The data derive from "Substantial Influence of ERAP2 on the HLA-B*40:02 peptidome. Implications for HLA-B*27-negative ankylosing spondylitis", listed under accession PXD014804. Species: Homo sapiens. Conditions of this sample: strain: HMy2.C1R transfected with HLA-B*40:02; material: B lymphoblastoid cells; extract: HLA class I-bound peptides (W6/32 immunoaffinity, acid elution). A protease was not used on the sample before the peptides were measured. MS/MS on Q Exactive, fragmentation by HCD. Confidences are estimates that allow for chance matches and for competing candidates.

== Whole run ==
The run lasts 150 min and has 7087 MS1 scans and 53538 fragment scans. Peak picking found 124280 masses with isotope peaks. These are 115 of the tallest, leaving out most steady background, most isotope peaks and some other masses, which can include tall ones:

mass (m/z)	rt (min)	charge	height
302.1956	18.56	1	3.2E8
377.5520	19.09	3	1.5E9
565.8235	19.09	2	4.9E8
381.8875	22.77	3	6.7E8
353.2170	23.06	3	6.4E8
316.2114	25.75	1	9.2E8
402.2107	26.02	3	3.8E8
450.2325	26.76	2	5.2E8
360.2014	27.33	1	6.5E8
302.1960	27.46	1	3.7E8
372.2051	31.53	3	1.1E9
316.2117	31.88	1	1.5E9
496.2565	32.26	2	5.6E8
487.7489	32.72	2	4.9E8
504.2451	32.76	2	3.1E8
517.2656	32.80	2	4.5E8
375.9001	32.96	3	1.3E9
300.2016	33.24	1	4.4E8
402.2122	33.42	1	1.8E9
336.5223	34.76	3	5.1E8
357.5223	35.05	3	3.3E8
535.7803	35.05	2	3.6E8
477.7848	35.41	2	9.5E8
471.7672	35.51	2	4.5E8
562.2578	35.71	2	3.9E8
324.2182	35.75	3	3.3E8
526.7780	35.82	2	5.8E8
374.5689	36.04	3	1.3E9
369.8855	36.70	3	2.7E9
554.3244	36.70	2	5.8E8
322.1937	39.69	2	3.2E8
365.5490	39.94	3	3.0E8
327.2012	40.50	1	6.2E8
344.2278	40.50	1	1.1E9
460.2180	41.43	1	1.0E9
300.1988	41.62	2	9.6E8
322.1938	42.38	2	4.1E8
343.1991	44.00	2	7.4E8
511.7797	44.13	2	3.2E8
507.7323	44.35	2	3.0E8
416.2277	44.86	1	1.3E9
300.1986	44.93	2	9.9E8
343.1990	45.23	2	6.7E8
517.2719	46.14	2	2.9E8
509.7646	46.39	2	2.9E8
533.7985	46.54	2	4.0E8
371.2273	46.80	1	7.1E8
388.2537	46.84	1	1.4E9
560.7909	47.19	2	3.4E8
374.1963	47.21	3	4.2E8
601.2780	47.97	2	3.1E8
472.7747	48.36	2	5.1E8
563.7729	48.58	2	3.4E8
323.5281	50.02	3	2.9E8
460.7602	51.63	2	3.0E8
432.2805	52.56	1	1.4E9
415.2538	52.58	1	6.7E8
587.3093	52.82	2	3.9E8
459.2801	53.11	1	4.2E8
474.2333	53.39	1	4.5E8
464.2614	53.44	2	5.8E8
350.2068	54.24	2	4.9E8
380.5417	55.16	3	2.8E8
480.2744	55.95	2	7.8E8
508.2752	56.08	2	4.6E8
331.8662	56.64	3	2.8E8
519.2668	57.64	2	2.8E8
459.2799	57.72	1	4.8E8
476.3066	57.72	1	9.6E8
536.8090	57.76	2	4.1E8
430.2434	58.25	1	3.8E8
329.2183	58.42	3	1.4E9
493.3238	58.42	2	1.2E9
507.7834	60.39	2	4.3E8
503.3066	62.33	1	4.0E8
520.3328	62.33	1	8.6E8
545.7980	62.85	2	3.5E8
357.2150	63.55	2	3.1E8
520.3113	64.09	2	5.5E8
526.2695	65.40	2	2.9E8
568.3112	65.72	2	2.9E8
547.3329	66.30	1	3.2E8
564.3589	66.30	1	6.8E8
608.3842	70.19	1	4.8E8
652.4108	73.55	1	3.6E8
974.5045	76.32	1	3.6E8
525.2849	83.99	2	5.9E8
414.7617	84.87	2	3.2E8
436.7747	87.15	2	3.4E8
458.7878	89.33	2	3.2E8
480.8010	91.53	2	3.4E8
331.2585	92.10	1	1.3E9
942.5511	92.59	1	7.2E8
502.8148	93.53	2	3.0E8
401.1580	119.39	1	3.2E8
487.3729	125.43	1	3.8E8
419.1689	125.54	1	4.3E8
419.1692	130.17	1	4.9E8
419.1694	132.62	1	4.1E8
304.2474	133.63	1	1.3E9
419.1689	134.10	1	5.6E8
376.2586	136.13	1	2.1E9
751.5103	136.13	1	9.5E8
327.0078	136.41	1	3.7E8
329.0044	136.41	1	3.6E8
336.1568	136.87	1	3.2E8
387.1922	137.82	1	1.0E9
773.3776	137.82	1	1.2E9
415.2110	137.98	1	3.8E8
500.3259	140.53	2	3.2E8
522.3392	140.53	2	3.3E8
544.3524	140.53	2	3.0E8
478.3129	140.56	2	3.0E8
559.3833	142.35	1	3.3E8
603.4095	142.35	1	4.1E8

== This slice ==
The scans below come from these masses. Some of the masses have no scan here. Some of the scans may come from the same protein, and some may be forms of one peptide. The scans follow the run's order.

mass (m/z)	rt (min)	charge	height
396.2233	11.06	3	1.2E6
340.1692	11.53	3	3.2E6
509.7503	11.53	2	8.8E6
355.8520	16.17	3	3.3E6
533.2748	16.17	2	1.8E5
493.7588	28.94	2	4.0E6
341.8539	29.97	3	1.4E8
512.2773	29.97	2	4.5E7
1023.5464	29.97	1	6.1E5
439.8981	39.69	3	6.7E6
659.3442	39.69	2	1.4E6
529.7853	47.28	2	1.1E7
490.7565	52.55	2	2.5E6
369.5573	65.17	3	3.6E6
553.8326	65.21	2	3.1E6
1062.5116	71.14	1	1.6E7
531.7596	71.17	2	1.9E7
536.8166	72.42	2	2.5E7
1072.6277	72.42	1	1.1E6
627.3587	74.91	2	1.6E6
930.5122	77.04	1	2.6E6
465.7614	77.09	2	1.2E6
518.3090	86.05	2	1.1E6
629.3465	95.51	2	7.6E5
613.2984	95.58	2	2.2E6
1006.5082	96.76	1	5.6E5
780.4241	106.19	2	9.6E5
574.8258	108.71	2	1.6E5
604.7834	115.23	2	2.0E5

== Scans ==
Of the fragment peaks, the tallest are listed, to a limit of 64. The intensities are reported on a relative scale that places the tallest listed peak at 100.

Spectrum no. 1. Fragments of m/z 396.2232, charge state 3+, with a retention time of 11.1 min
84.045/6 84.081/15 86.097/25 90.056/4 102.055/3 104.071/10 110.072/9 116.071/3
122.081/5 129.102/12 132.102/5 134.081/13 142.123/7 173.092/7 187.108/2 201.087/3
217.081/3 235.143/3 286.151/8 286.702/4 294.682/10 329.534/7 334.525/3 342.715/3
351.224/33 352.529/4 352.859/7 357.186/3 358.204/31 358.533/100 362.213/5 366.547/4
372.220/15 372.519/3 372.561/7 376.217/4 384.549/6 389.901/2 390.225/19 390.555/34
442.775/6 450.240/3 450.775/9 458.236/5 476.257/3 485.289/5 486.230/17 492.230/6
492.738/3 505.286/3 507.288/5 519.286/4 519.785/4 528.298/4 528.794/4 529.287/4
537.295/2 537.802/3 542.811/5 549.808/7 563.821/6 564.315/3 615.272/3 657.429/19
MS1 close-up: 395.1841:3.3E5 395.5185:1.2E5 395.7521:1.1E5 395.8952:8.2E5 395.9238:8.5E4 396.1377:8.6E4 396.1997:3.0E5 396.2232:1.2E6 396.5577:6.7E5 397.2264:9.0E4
Leading candidate: AEREERKRL
Assignment confidence: 90%
Lower-ranked matches: none in contention
From: DDRGK domain-containing protein 1 (DDRGK1, Q96HY6)
Identified fragments:
ion	m/z
immonium E-18	84.045
immonium K-17	84.081
immonium L/I	86.097
immonium E	102.055
y1	132.102
a2	173.092
b2	201.087
y4(2+)	286.702
y7(3+)	329.534
y5-17(2+)	342.715
y5(2+)	351.224
b3	357.186
prec-18(3+)	390.225
prec-17(3+)	390.555
b7(2+)	450.240
a4	458.236
y7-17(2+)	485.289
b4	486.230
b8-18(2+)	519.286
b8-18(2+) M+1	519.785
y8-17(2+)	549.808
b5	615.272

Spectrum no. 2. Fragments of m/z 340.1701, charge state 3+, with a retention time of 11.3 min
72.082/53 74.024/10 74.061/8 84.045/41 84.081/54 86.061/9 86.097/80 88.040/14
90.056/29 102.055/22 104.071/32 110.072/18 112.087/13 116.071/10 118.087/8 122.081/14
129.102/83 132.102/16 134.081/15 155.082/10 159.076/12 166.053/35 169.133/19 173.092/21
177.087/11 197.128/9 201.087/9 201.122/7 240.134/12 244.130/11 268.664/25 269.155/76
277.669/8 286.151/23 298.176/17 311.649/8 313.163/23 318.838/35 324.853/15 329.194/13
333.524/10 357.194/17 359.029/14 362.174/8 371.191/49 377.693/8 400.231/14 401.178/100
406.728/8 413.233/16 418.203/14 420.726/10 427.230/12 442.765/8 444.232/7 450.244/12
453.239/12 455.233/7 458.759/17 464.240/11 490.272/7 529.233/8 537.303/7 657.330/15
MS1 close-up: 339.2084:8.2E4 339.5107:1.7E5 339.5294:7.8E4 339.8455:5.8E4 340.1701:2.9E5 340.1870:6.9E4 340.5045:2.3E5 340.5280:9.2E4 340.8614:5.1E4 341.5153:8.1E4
Leading candidate: REDQKPVM(ox)
Assignment confidence: 99%
Lower-ranked matches: none in contention
From: HLA class II histocompatibility antigen gamma chain (CD74, P04233)
Identified fragments:
ion	m/z
immonium V	72.082
immonium E-18	84.045
immonium K-17	84.081
immonium D	88.040
immonium E	102.055
immonium R-17	112.087
y1	166.053
y2-64	201.122
b2	286.151
y3-64	298.176
prec-64(3+)	318.838
y3	362.174
b6(2+)	377.693
b3	401.178
b7(2+)	427.230
y4	490.272
b4	529.233
b5	657.330

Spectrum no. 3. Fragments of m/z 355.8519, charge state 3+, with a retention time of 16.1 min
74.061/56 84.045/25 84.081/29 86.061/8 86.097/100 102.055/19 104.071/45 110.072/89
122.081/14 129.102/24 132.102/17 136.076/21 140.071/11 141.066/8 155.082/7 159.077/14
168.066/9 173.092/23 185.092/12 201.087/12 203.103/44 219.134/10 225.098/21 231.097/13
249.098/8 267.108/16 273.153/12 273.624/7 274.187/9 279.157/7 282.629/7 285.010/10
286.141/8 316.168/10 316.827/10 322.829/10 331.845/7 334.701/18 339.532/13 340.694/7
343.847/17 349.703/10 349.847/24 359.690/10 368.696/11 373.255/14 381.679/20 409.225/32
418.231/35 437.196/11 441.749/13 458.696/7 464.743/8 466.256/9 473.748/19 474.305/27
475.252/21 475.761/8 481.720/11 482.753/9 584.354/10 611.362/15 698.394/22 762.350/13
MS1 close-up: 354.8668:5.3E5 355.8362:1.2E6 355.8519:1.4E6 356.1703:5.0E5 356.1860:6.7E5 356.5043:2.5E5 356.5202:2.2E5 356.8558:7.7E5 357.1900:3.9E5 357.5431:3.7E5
Leading candidate: TEHSHTVRV
Assignment confidence: 99%
Lower-ranked matches: none in contention
From: LIM domain kinase 1 (LIMK1, P53667)
Identified fragments:
ion	m/z
a1	74.061
immonium E-18	84.045
immonium E	102.055
immonium H	110.072
a2	203.103
b2	231.097
y2	274.187
y7(3+)	279.157
y6-18(2+)	340.694
y6(2+)	349.703
prec-18(3+)	349.847
y3	373.255
y7-18(2+)	409.225
y7(2+)	418.231
y8-18(2+)	473.748
y4	474.305
y8(2+)	482.753
y5	611.362
y6	698.394

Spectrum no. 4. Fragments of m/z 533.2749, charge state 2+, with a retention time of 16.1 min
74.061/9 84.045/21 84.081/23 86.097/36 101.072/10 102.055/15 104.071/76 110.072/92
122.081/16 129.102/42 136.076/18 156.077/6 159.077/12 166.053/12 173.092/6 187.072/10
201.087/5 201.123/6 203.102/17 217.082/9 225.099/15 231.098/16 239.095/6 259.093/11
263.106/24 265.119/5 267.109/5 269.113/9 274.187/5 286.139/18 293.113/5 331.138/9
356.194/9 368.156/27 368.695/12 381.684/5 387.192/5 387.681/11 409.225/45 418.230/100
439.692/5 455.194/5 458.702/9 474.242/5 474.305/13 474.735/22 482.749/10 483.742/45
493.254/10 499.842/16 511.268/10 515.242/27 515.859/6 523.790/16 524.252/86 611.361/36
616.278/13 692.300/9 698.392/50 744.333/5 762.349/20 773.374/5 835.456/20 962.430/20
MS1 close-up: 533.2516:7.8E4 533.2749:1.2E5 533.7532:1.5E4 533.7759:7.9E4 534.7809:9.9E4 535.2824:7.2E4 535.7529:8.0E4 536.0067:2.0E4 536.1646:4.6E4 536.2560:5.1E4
The same neutral mass as scan 3, at another charge and at about the same time. Recurring here: that scan's b2, y2, y4, y5, y6, y7(2+) and y8(2+).
Leading candidate: TEHSHTVRV
Assignment confidence: 99%
Lower-ranked matches: none in contention
From: LIM domain kinase 1 (LIMK1, P53667)
Identified fragments:
ion	m/z
a1	74.061
immonium E-18	84.045
immonium E	102.055
immonium H	110.072
a2	203.102
b2	231.098
y2	274.187
b3	368.156
b7-18(2+)	387.681
y7-18(2+)	409.225
y7(2+)	418.230
b4	455.194
y8-17(2+)	474.242
y4	474.305
b8(2+)	474.735
y8(2+)	482.749
y5	611.361
y6	698.392
y7	835.456

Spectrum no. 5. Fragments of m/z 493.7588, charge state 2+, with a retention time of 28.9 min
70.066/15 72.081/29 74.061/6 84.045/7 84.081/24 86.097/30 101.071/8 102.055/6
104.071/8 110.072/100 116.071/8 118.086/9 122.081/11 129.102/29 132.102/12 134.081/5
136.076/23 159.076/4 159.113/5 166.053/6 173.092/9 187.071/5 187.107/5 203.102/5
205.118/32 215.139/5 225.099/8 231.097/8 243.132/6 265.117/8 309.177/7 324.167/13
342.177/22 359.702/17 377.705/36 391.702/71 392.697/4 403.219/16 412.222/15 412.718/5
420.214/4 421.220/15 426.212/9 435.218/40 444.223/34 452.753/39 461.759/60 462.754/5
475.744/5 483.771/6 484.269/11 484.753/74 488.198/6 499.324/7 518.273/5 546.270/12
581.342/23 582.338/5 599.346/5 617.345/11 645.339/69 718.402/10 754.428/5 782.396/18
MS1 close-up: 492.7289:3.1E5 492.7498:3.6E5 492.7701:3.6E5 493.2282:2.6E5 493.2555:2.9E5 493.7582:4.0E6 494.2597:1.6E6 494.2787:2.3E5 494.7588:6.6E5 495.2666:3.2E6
Leading candidate: REM(ox)IVHSV
Assignment confidence: 99%
Lower-ranked matches: none in contention
From: SCL-interrupting locus protein (STIL, Q15468)
Identified fragments:
ion	m/z
immonium V	72.081
immonium E-18	84.045
immonium L/I	86.097
immonium E	102.055
immonium H	110.072
y1	118.086
y2-18	187.107
y2	205.118
HS internal	225.099
y3-18	324.167
y3	342.177
b6(2+)	391.702
b7-18(2+)	426.212
b7(2+)	435.218
prec-64(2+)	461.759
prec-18(2+)	484.753
a4	518.273
b4	546.270
b5-64	581.342
a5	617.345
b5	645.339
b6-64	718.402
b6	782.396

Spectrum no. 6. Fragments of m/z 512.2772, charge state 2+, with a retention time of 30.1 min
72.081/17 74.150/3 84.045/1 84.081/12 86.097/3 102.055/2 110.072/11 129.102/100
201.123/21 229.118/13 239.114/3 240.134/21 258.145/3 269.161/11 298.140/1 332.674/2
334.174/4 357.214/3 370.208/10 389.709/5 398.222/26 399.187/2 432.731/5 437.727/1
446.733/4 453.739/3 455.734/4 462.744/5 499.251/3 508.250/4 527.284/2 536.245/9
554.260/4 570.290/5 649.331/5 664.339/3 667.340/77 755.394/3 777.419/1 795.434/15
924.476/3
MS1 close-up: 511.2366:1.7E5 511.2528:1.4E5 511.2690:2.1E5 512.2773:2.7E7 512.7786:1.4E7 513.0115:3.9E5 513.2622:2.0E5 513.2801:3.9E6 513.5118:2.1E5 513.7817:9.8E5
Leading candidate: VEKPAETHL
Assignment confidence: 99%
Lower-ranked matches: none in contention
From: DDRGK domain-containing protein 1 (DDRGK1, Q96HY6)
Identified fragments:
ion	m/z
immonium V	72.081
immonium E-18	84.045
immonium K-17	84.081
immonium L/I	86.097
immonium E	102.055
immonium H	110.072
a2	201.123
b2	229.118
TH internal	239.114
EK-18 internal	240.134
EK internal	258.145
y2	269.161
PAE internal	298.140
y6(2+)	334.174
b3	357.214
y3	370.208
y7-17(2+)	389.709
y7(2+)	398.222
PAET internal	399.187
b8-18(2+)	437.727
b8(2+)	446.733
y8-18(2+)	453.739
y8(2+)	462.744
y4	499.251
PAETH internal	536.245
y5	570.290
y6-18	649.331
y6	667.340
b7	755.394
y7-18	777.419
y7	795.434
y8	924.476

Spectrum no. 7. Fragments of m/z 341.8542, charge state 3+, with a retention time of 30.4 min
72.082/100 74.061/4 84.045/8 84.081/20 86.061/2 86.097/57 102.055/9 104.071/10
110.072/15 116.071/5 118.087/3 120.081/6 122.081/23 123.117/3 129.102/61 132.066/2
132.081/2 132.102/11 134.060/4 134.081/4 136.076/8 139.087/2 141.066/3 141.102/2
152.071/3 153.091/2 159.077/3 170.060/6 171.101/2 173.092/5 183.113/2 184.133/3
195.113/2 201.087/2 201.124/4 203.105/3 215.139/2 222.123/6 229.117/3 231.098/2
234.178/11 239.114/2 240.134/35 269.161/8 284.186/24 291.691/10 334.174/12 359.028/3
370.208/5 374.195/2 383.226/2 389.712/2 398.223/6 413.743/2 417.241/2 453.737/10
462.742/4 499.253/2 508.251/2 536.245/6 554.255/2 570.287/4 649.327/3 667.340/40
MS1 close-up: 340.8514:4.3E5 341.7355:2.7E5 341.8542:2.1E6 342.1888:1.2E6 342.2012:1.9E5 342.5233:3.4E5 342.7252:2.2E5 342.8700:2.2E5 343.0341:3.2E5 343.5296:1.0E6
The same neutral mass as scan 6, at another charge and at about the same time. Shared peaks include scan 6's y2, y3, y4, y5, y6, y6(2+), y7(2+) and y8(2+).
Leading candidate: VEKPAETHL
Assignment confidence: 99%
Lower-ranked matches: none in contention
From: DDRGK domain-containing protein 1 (DDRGK1, Q96HY6)
Identified fragments:
ion	m/z
immonium V	72.082
immonium T	74.061
immonium E-18	84.045
immonium K-17	84.081
immonium L/I	86.097
immonium E	102.055
immonium H	110.072
y1	132.102
AE-28 internal	173.092
AE internal	201.087
a2	201.124
b2	229.117
ET internal	231.098
TH internal	239.114
y2	269.161
y6(2+)	334.174
y3	370.208
y7-17(2+)	389.712
y7(2+)	398.223
y8-18(2+)	453.737
y8(2+)	462.742
y4	499.253
PAETH internal	536.245
y5	570.287
y6-18	649.327
y6	667.340

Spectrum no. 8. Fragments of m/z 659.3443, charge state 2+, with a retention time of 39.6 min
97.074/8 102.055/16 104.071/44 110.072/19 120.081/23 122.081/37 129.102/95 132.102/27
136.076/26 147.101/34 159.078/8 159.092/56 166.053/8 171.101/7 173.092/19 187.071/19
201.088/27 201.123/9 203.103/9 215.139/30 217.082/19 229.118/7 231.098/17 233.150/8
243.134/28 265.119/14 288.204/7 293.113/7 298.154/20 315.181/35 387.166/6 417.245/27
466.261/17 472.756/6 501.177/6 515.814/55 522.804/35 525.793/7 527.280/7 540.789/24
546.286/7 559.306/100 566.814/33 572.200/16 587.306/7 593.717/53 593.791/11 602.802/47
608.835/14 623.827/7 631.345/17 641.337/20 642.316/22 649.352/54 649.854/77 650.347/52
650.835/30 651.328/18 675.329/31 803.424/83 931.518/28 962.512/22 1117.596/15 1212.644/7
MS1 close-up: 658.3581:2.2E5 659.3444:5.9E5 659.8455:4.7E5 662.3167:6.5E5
Leading candidate: AEWKKEEERL
Assignment confidence: 99%
Lower-ranked matches: none in contention
From: DDRGK domain-containing protein 1 (DDRGK1, Q96HY6)
Identified fragments:
ion	m/z
immonium E	102.055
y1	132.102
immonium W	159.092
a2	173.092
b2	201.088
y2	288.204
b3	387.166
y3	417.245
y7(2+)	466.261
y4	546.286
y8(2+)	559.306
b9(2+)	593.791
y9(2+)	623.827
prec-18(2+)	650.347
prec-17(2+)	650.835
y5	675.329
y6	803.424
y7	931.518
y8	1117.596

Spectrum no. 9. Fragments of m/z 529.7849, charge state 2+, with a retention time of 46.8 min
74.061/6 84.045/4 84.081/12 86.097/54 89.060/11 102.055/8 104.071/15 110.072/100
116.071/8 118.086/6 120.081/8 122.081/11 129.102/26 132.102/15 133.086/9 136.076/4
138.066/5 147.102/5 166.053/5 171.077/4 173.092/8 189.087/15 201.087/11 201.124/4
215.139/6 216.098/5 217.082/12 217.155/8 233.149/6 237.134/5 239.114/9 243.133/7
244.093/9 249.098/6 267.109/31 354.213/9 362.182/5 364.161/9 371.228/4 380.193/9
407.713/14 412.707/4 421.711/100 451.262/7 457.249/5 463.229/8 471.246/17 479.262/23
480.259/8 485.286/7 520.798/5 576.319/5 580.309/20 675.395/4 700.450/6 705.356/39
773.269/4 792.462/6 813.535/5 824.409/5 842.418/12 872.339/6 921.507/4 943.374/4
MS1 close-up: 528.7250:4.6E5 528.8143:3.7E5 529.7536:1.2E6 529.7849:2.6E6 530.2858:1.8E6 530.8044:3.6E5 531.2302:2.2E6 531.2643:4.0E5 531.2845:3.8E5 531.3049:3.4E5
Leading candidate: HELVPEHVV
Assignment confidence: 99%
Lower-ranked matches: none in contention
From: DNA-directed RNA polymerases I, II, and III subunit RPABC1 (POLR2E, P19388)
Identified fragments:
ion	m/z
immonium E-18	84.045
immonium L/I	86.097
immonium E	102.055
immonium H	110.072
y1	118.086
EL-28 internal	215.139
y2	217.155
HV internal	237.134
a2	239.114
EL internal	243.133
b2-18	249.098
b2	267.109
y3	354.213
b3-18	362.182
PEH internal	364.161
b3	380.193
b7-18(2+)	412.707
b7(2+)	421.711
VPEH internal	463.229
b8(2+)	471.246
b4	479.262
b5	576.319
y5	580.309
b6	705.356
y7	792.462
b7-18	824.409
b7	842.418
y8	921.507

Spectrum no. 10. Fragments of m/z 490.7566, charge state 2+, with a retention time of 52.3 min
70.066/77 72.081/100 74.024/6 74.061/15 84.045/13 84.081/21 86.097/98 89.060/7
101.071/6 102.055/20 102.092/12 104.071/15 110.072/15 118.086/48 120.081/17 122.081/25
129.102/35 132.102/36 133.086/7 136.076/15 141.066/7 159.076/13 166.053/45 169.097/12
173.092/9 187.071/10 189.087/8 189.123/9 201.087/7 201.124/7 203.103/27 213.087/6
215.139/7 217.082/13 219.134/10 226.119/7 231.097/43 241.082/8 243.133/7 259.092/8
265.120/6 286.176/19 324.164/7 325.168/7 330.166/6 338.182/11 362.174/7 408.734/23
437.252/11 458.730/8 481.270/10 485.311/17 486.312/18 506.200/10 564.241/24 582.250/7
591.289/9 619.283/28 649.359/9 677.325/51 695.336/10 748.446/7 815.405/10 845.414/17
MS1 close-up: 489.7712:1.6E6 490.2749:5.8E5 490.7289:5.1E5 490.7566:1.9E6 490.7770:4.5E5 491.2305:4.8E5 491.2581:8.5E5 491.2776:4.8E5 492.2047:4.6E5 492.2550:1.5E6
Leading candidate: EEVSHIPAV
Assignment confidence: 99%
Lower-ranked matches: none in contention
From: HLA class II histocompatibility antigen gamma chain (CD74, P04233)
Identified fragments:
ion	m/z
immonium P	70.066
immonium V	72.081
immonium E-18	84.045
immonium L/I	86.097
a1	102.055
immonium H	110.072
y1	118.086
PA internal	169.097
y2	189.123
a2	231.097
b2-18	241.082
b2	259.092
y3	286.176
VSH internal	324.164
a3	330.166
SHI internal	338.182
VSHI internal	437.252
b5-18	564.241
b5	582.250
b6-18	677.325
b6	695.336
b8-18	845.414

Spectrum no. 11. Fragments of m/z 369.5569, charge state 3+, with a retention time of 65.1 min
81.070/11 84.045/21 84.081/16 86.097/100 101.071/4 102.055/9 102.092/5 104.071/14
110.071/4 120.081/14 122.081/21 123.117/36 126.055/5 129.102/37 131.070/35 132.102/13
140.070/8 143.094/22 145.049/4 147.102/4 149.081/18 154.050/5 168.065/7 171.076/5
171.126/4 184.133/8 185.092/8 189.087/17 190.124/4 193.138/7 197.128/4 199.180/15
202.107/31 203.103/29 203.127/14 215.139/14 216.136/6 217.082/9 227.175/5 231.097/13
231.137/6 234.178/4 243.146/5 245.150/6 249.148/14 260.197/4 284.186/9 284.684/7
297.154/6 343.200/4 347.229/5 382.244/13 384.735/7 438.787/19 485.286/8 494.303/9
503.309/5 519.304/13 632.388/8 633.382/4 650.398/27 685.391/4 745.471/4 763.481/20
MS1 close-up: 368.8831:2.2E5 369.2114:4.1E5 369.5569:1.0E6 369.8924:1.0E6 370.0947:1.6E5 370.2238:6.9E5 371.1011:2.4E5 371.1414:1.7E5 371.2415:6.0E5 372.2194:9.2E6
Leading candidate: TELLARYKL
Assignment confidence: 99%
Lower-ranked matches: none in contention
From: DNA-directed RNA polymerases I, II, and III subunit RPABC1 (POLR2E, P19388)
Identified fragments:
ion	m/z
immonium E-18	84.045
immonium K-17	84.081
immonium L/I	86.097
immonium E	102.055
y1	132.102
a2	203.103
b2	231.097
y2	260.197
y6(2+)	382.244
y7(2+)	438.787
y8-18(2+)	494.303
y8(2+)	503.309
ARYK internal	519.304
y5	650.398
y6	763.481

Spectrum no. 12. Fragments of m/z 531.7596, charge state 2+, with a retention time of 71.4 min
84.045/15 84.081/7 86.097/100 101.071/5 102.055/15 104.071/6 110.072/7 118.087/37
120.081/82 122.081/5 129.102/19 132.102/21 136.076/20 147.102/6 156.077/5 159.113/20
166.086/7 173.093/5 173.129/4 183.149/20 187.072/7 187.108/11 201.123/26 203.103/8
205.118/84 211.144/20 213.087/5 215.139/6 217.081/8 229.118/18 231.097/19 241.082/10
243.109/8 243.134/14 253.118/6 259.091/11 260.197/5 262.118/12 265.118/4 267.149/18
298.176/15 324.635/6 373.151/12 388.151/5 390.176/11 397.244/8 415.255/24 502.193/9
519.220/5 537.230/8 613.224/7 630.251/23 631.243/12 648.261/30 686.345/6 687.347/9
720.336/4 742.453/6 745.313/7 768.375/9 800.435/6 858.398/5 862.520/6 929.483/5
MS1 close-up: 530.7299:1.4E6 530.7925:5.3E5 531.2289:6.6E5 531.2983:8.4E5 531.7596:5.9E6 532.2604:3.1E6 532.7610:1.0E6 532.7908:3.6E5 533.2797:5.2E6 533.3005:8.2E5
Leading candidate: EEFNQPLSV
Assignment confidence: 99%
Lower-ranked matches: none in contention
From: SCL-interrupting locus protein (STIL, Q15468)
Identified fragments:
ion	m/z
immonium E-18	84.045
immonium L/I	86.097
immonium Q	101.071
a1	102.055
y1	118.087
immonium F	120.081
LS-28 internal	173.129
PL-28 internal	183.149
y2-18	187.108
LS internal	201.123
y2	205.118
PL internal	211.144
a2	231.097
b2-18	241.082
NQ internal	243.109
b2	259.091
FN internal	262.118
PLS internal	298.176
b3-18	388.151
FNQ internal	390.176
y4-18	397.244
y4	415.255
b4-18	502.193
EFNQ internal	519.220
b5-18	630.251
b5	648.261
b6	745.313
b7	858.398

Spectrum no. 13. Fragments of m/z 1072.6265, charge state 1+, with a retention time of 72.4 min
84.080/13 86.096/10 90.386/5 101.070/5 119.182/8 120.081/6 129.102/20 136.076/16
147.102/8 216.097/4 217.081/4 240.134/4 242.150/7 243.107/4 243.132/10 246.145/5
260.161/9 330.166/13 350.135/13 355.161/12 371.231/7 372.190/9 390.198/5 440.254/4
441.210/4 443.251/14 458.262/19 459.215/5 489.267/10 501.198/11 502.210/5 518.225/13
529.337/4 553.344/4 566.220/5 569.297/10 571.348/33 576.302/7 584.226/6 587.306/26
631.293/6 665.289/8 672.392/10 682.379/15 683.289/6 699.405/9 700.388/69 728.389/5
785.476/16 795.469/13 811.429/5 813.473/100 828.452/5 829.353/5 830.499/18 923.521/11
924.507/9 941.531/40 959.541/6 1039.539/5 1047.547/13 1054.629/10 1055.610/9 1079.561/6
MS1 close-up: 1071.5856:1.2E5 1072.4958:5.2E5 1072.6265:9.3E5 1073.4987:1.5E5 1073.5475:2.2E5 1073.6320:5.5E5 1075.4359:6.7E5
Leading candidate: LEKSELIQL
Assignment confidence: 99%
Lower-ranked matches: none in contention
From: Exocyst complex component 7 (EXOC7, Q9UPT5)
Identified fragments:
ion	m/z
immonium K-17	84.080
immonium L/I	86.096
immonium Q	101.070
SE internal	217.081
y2-18	242.150
b2	243.132
y2	260.161
SEL internal	330.166
b3	371.231
b4-18	440.254
SELI internal	443.251
b4	458.262
b5-18	569.297
b5	587.306
a6	672.392
b6-18	682.379
b6	700.388
a7	785.476
b7-18	795.469
b7	813.473
y7	830.499
b8-18	923.521
b8-17	924.507
b8	941.531
y8	959.541

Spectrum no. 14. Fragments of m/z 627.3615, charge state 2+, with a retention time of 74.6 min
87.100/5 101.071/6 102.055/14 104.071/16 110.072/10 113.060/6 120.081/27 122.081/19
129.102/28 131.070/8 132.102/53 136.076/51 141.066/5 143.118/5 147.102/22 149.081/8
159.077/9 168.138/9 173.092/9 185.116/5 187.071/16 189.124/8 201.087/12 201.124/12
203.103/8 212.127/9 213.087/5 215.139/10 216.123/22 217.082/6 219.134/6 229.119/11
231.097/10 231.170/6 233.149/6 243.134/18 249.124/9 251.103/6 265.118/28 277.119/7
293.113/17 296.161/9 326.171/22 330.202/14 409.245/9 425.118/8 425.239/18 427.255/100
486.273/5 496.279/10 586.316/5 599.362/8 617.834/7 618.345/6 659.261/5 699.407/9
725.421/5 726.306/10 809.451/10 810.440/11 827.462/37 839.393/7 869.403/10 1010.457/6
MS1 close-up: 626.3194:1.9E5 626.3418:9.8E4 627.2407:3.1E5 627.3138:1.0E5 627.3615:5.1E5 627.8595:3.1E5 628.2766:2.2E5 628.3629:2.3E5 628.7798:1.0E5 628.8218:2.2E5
Leading candidate: KEQSLLQPPTL
Assignment confidence: 99%
Lower-ranked matches: none in contention
From: Serine/threonine-protein kinase SIK3 (SIK3, Q9Y2K2)
Identified fragments:
ion	m/z
immonium Q	101.071
immonium E	102.055
y1	132.102
y2-18	215.139
y2	233.149
PPT internal	296.161
y3	330.202
y4-18	409.245
y4	427.255
b5	586.316
b6	699.407
b7-18	809.451
b7-17	810.440
b7	827.462

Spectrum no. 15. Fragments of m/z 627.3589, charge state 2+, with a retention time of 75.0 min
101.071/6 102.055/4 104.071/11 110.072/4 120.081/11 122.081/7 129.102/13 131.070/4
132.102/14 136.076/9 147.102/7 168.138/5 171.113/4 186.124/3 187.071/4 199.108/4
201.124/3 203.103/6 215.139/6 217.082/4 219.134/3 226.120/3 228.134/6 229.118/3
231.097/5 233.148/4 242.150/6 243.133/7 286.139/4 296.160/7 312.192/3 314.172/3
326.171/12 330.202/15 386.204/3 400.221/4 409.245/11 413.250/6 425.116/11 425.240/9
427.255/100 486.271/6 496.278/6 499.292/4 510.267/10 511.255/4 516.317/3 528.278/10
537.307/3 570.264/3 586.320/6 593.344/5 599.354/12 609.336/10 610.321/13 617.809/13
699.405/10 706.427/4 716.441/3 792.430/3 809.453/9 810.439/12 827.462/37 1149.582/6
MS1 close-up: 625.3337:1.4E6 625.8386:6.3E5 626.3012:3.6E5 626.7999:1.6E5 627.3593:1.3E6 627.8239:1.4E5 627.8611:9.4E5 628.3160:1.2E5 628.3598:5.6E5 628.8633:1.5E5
Same precursor as scan 14 and at about the same time. The peaks in common include that scan's b5, b6, b7, y1, y2, y3 and y4.
Leading candidate: KEQSLLQPPTL
Assignment confidence: 99%
Lower-ranked matches: none in contention
From: Serine/threonine-protein kinase SIK3 (SIK3, Q9Y2K2)
Identified fragments:
ion	m/z
immonium Q	101.071
immonium E	102.055
y1	132.102
PT-28 internal	171.113
PT internal	199.108
SL internal	201.124
y2-18	215.139
QP internal	226.120
y2	233.148
LQ internal	242.150
PPT internal	296.160
y3-18	312.192
y3	330.202
b3	386.204
y4-18	409.245
y4	427.255
y5-18	537.307
b5	586.320
b6	699.405
b7-18	809.453
b7-17	810.439
b7	827.462

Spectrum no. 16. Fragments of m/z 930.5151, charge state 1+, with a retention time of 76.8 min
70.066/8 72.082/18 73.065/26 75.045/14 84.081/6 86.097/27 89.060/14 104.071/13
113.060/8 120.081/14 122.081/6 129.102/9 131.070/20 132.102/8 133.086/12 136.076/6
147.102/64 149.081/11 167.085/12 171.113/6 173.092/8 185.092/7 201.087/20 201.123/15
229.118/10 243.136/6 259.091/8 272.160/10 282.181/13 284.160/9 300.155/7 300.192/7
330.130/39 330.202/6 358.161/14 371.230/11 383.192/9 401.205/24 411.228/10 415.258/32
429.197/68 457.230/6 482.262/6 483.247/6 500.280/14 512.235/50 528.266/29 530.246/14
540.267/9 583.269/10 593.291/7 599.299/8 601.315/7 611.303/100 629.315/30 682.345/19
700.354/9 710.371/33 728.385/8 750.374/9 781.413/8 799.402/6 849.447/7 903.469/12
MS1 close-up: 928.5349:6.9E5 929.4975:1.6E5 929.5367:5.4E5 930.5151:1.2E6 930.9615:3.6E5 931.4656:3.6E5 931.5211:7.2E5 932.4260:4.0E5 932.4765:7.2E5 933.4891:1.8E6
Leading candidate: AEEVVTVAL
Assignment confidence: 99%
Lower-ranked matches: none in contention
From: UBX domain-containing protein 8 (UBXN8, O00124)
Identified fragments:
ion	m/z
immonium V	72.082
immonium L/I	86.097
y1	132.102
a2	173.092
b2	201.087
TVA internal	272.160
VVT-18 internal	282.181
VVT internal	300.192
b3	330.130
EEV internal	358.161
VTVA internal	371.230
a4	401.205
b4	429.197
EEVV internal	457.230
b5	528.266
a6	601.315
b6-18	611.303
b6	629.315
b7-18	710.371
b7	728.385
b8-18	781.413

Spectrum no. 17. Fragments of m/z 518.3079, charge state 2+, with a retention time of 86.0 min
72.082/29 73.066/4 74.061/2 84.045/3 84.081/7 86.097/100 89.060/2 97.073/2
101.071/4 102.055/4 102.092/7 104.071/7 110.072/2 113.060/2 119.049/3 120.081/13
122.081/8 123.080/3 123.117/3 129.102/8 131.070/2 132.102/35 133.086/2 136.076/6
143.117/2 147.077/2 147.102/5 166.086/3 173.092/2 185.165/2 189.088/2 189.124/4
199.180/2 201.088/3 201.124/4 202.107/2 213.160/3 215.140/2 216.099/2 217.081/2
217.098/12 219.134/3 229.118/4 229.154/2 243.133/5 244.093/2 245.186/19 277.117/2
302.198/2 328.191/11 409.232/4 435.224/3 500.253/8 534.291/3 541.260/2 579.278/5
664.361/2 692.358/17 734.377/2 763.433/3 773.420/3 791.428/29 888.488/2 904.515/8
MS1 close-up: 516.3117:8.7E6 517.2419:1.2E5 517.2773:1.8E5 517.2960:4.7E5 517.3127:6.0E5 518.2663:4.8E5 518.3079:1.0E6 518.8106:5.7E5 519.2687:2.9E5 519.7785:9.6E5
Leading candidate: KETGYLVLI
Assignment confidence: 95%
Lower-ranked matches: none in contention
From: ATP-binding cassette sub-family D member 3 (ABCD3, P28288)
Identified fragments:
ion	m/z
immonium V	72.082
immonium T	74.061
immonium E-18	84.045
immonium K-17	84.081
immonium L/I	86.097
immonium E	102.055
y1	132.102
immonium Y	136.076
LV-28 internal	185.165
LV internal	213.160
y2	245.186
TGYL internal	435.224
b5	579.278
b6	692.358
a7	763.433
b7-18	773.420
b7	791.428
b8	904.515

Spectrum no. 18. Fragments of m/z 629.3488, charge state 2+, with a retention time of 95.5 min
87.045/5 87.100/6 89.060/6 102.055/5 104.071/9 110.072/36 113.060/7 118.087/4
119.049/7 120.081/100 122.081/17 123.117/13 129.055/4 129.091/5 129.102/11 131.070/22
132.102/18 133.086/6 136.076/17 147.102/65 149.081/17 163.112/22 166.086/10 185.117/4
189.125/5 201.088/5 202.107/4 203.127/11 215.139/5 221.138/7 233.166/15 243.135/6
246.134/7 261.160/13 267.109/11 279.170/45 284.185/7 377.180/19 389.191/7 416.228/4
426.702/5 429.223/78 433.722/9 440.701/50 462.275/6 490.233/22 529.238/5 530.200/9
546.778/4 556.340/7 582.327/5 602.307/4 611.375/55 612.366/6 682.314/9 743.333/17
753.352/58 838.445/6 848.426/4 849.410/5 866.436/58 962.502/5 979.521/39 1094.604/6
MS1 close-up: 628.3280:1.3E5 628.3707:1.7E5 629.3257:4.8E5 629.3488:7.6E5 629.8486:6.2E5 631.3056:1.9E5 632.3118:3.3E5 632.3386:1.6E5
Leading candidate: HELTSNAILFL
Assignment confidence: 99%
Lower-ranked matches: none in contention
From: Exocyst complex component 7 (EXOC7, Q9UPT5)
Identified fragments:
ion	m/z
immonium E	102.055
immonium H	110.072
immonium F	120.081
y1	132.102
y2-18	261.160
b2	267.109
y2	279.170
b7(2+)	377.180
b8(2+)	433.722
b6	682.314
b7	753.352
a8	838.445
b8-18	848.426
b8-17	849.410
b8	866.436
b9-17	962.502
b9	979.521

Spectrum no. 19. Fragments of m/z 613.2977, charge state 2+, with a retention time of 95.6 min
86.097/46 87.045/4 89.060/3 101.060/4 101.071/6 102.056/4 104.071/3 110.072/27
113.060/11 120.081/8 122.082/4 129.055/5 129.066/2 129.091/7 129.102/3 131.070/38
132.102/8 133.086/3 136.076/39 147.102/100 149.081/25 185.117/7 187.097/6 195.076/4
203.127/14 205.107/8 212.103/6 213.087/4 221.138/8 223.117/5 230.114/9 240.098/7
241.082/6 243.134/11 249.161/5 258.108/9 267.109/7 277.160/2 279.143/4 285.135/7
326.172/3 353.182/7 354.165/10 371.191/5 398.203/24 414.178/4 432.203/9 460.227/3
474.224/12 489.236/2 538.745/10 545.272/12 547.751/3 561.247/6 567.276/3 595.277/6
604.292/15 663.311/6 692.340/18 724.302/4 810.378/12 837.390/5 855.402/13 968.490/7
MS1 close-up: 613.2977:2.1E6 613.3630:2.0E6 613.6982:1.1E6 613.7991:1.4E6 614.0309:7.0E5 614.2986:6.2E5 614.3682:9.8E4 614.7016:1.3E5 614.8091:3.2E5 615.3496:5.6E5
Leading candidate: QELYFFHEL
Assignment confidence: 99%
Lower-ranked matches: none in contention
From: Threonine--tRNA ligase 1, cytoplasmic (TARS1, P26639)
Identified fragments:
ion	m/z
immonium L/I	86.097
a1	101.071
immonium E	102.056
immonium H	110.072
immonium F	120.081
y1	132.102
immonium Y	136.076
a2	230.114
b2-18	240.098
b2-17	241.082
y2-18	243.134
b2	258.108
HE internal	267.109
FH internal	285.135
b3-18	353.182
b3-17	354.165
b3	371.191
y3	398.203
FHE internal	414.178
FFH internal	432.203
b7-18(2+)	474.224
b8-18(2+)	538.745
y4	545.272
b8(2+)	547.751
FFHE internal	561.247
prec-18(2+)	604.292
b5-18	663.311
y5	692.340
b6-18	810.378
y6-18	837.390
y6	855.402
y7	968.490

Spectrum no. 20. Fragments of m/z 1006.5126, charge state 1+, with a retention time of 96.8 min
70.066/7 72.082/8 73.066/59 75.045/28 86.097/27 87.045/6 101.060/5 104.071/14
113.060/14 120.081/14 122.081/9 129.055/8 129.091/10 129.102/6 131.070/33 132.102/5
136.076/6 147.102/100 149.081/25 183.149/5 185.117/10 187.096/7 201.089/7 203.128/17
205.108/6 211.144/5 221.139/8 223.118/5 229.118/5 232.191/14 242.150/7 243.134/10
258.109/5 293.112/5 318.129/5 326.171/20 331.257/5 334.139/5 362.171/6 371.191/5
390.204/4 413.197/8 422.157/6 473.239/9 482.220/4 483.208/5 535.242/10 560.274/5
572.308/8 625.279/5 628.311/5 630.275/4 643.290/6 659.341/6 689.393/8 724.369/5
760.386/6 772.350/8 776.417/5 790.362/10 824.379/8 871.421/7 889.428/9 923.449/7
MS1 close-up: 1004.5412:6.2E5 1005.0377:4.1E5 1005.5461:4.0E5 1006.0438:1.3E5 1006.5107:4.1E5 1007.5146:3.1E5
Leading candidate: TESPIDFVV
Assignment confidence: 99%
Lower-ranked matches: none in contention
From: E3 ubiquitin-protein ligase pellino homolog 1 (PELI1, Q96FA3) (or a close relative)
Identified fragments:
ion	m/z
immonium P	70.066
immonium V	72.082
immonium L/I	86.097
immonium F	120.081
b3	318.129
b6-18	625.279
b6	643.290
y6	689.393
b7-18	772.350
y7	776.417
b7	790.362
b8-18	871.421
b8	889.428

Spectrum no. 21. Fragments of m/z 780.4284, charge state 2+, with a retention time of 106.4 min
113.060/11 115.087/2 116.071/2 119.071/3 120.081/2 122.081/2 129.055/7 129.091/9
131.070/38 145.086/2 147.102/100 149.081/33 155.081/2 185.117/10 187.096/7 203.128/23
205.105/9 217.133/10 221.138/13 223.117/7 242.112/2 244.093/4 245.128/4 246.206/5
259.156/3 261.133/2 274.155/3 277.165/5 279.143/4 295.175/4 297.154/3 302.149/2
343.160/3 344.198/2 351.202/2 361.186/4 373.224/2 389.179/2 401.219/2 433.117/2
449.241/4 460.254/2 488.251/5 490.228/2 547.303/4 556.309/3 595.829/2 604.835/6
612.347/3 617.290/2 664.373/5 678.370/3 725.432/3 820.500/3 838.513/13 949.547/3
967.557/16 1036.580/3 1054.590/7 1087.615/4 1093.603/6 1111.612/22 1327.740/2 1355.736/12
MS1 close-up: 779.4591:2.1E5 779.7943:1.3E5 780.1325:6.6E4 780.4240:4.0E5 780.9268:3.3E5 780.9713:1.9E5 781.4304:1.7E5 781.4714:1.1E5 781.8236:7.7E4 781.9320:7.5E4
Leading candidate: ENVLRILESGPFVS
Assignment confidence: 99%
Lower-ranked matches: none in contention
From: Serotransferrin (TF, Q29443, Bos taurus), a common contaminant
Identified fragments:
ion	m/z
immonium F	120.081
SGP internal	242.112
b2	244.093
GPF internal	302.149
b3	343.160
PFV internal	344.198
SGPF internal	389.179
GPFV internal	401.219
y4	449.241
y5-18	488.251
b10-18(2+)	547.303
b10(2+)	556.309
b11-18(2+)	595.829
b11(2+)	604.835
b5	612.347
b12(2+)	678.370
b6	725.432
b7-18	820.500
b7	838.513
b8-18	949.547
b8	967.557
b9-18	1036.580
b9	1054.590
b10-18	1093.603
b10	1111.612
a12	1327.740
b12	1355.736

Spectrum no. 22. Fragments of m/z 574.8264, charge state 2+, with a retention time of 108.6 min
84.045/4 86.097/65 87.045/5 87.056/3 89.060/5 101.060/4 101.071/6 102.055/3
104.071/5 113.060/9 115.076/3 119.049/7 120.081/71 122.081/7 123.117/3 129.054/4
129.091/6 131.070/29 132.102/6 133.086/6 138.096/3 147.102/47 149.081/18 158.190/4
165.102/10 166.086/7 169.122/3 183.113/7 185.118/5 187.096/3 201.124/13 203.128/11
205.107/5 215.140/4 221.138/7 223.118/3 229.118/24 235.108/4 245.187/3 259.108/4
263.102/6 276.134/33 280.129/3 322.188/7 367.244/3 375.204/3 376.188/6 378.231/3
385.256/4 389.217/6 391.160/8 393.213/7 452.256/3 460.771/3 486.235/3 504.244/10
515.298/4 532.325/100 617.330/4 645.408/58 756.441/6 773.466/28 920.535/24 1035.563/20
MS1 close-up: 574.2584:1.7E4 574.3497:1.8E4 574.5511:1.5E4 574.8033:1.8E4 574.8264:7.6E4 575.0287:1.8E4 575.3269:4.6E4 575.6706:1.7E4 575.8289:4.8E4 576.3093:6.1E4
Leading candidate: LDFQLPIRF
Assignment confidence: 60%
Lower-ranked matches: LDFQLPLRF [40%]
From: Threonine--tRNA ligase 1, cytoplasmic (TARS1, P26639) (or a close relative)
Identified fragments, assuming the first:
ion	m/z
immonium Q-17	84.045
immonium L/I	86.097
immonium Q	101.071
immonium F	120.081
y1	166.086
a2	201.124
b2	229.118
DF-28 internal	235.108
DF internal	263.102
FQ internal	276.134
y2	322.188
PIR internal	367.244
b3	376.188
FQL internal	389.217
DFQ internal	391.160
y7-17(2+)	452.256
y7(2+)	460.771
b4-18	486.235
b4	504.244
y4-17	515.298
y4	532.325
b5	617.330
y5	645.408
y6-17	756.441
y6	773.466
y7	920.535
y8	1035.563

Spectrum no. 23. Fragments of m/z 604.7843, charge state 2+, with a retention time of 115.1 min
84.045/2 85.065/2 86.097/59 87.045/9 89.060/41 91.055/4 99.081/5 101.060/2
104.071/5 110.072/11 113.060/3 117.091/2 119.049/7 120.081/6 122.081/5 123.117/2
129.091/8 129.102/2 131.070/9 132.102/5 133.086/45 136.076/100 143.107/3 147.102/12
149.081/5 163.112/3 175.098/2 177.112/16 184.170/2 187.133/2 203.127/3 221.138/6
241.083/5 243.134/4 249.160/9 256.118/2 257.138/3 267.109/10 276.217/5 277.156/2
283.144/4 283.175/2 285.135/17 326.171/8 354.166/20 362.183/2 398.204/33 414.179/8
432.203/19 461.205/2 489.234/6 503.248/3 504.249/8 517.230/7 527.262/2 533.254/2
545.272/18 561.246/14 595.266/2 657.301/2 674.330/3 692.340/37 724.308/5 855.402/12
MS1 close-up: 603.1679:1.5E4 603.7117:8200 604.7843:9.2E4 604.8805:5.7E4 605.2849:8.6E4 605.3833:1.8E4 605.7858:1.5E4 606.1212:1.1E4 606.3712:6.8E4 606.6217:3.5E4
Against scan 19, the neutral mass is about 17.03 Da lighter. The peaks in common include that scan's y1, y3, y4, y5 and y6. Moved by the same mass: scan 19's b2 to 241.083, b3 to 354.166.
Leading candidate: (pyro)-QELYFFHEL
Assignment confidence: 99%
Lower-ranked matches: none in contention
From: Threonine--tRNA ligase 1, cytoplasmic (TARS1, P26639)
Identified fragments:
ion	m/z
a1	84.045
immonium L/I	86.097
immonium H	110.072
immonium F	120.081
y1	132.102
immonium Y	136.076
b2	241.083
y2-18	243.134
LY-28 internal	249.160
FH-28 internal	257.138
HE internal	267.109
LY internal	277.156
FH internal	285.135
a3	326.171
b3	354.166
y3	398.204
FHE internal	414.179
FFH internal	432.203
a4	489.234
b4	517.230
y4-18	527.262
y4	545.272
FFHE internal	561.246
YFFH internal	595.266
y5-18	674.330
y5	692.340
y6	855.402

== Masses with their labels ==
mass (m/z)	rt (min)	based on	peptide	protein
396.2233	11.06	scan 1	AEREERKRL	DDRGK1
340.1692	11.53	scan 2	REDQKPVM(ox)	CD74
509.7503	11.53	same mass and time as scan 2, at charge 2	REDQKPVM(ox)	CD74
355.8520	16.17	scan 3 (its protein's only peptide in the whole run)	TEHSHTVRV	LIMK1 (rests on one peptide)
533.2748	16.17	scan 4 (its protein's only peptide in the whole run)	TEHSHTVRV	LIMK1 (rests on one peptide)
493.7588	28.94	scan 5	REM(ox)IVHSV	STIL
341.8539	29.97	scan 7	VEKPAETHL	DDRGK1
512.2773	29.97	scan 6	VEKPAETHL	DDRGK1
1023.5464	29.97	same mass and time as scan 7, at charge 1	VEKPAETHL	DDRGK1
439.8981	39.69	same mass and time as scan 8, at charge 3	AEWKKEEERL	DDRGK1
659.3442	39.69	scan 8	AEWKKEEERL	DDRGK1
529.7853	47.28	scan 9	HELVPEHVV	POLR2E
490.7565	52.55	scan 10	EEVSHIPAV	CD74
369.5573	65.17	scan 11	TELLARYKL	POLR2E
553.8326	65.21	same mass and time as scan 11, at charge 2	TELLARYKL	POLR2E
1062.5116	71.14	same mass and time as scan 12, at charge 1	EEFNQPLSV	STIL
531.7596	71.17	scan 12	EEFNQPLSV	STIL
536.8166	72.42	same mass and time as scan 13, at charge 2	LEKSELIQL	EXOC7
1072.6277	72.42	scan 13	LEKSELIQL	EXOC7
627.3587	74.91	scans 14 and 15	KEQSLLQPPTL	SIK3
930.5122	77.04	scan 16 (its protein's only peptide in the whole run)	AEEVVTVAL	UBXN8 (rests on one peptide)
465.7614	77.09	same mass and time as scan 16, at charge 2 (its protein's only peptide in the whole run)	AEEVVTVAL	UBXN8 (rests on one peptide)
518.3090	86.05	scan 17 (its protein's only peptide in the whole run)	KETGYLVLI	ABCD3 (rests on one peptide)
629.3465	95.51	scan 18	HELTSNAILFL	EXOC7
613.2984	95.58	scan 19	QELYFFHEL	TARS1
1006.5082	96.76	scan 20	TESPIDFVV	PELI1 (or a close relative)
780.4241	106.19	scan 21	ENVLRILESGPFVS	TF of Bos taurus, a contaminant
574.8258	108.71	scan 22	LDFQLPIRF (I or L uncertain)	TARS1 (or a close relative)
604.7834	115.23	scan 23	(pyro)-QELYFFHEL	TARS1

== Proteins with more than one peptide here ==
- Scans 1, 6, 7 and 8: 3 peptides of DDRGK domain-containing protein 1 (DDRGK1, Q96HY6). These scans cover residues 105-113, 140-148 and 154-163 of its 314 residues.
- Scans 2 and 10: 2 peptides of HLA class II histocompatibility antigen gamma chain (CD74, P04233). These scans cover residues 10-17 and 215-223 of its 296 residues.
- Scans 5 and 12: 2 peptides of SCL-interrupting locus protein (STIL, Q15468). These scans cover residues 136-143 and 862-870 of its 1287 residues.
- Scans 9 and 11: 2 peptides of DNA-directed RNA polymerases I, II, and III subunit RPABC1 (POLR2E, P19388). These scans cover residues 142-150 and 157-165 of its 210 residues.
- Scans 13 and 18: 2 peptides of Exocyst complex component 7 (EXOC7, Q9UPT5). These scans cover residues 500-510 and 588-596 of its 735 residues.
- Scans 19, 22 and 23: 2 peptides of Threonine--tRNA ligase 1, cytoplasmic (TARS1, P26639). These scans cover residues 330-338 and 563-571 of its 723 residues. 1 of the peptides could also come from a close relative.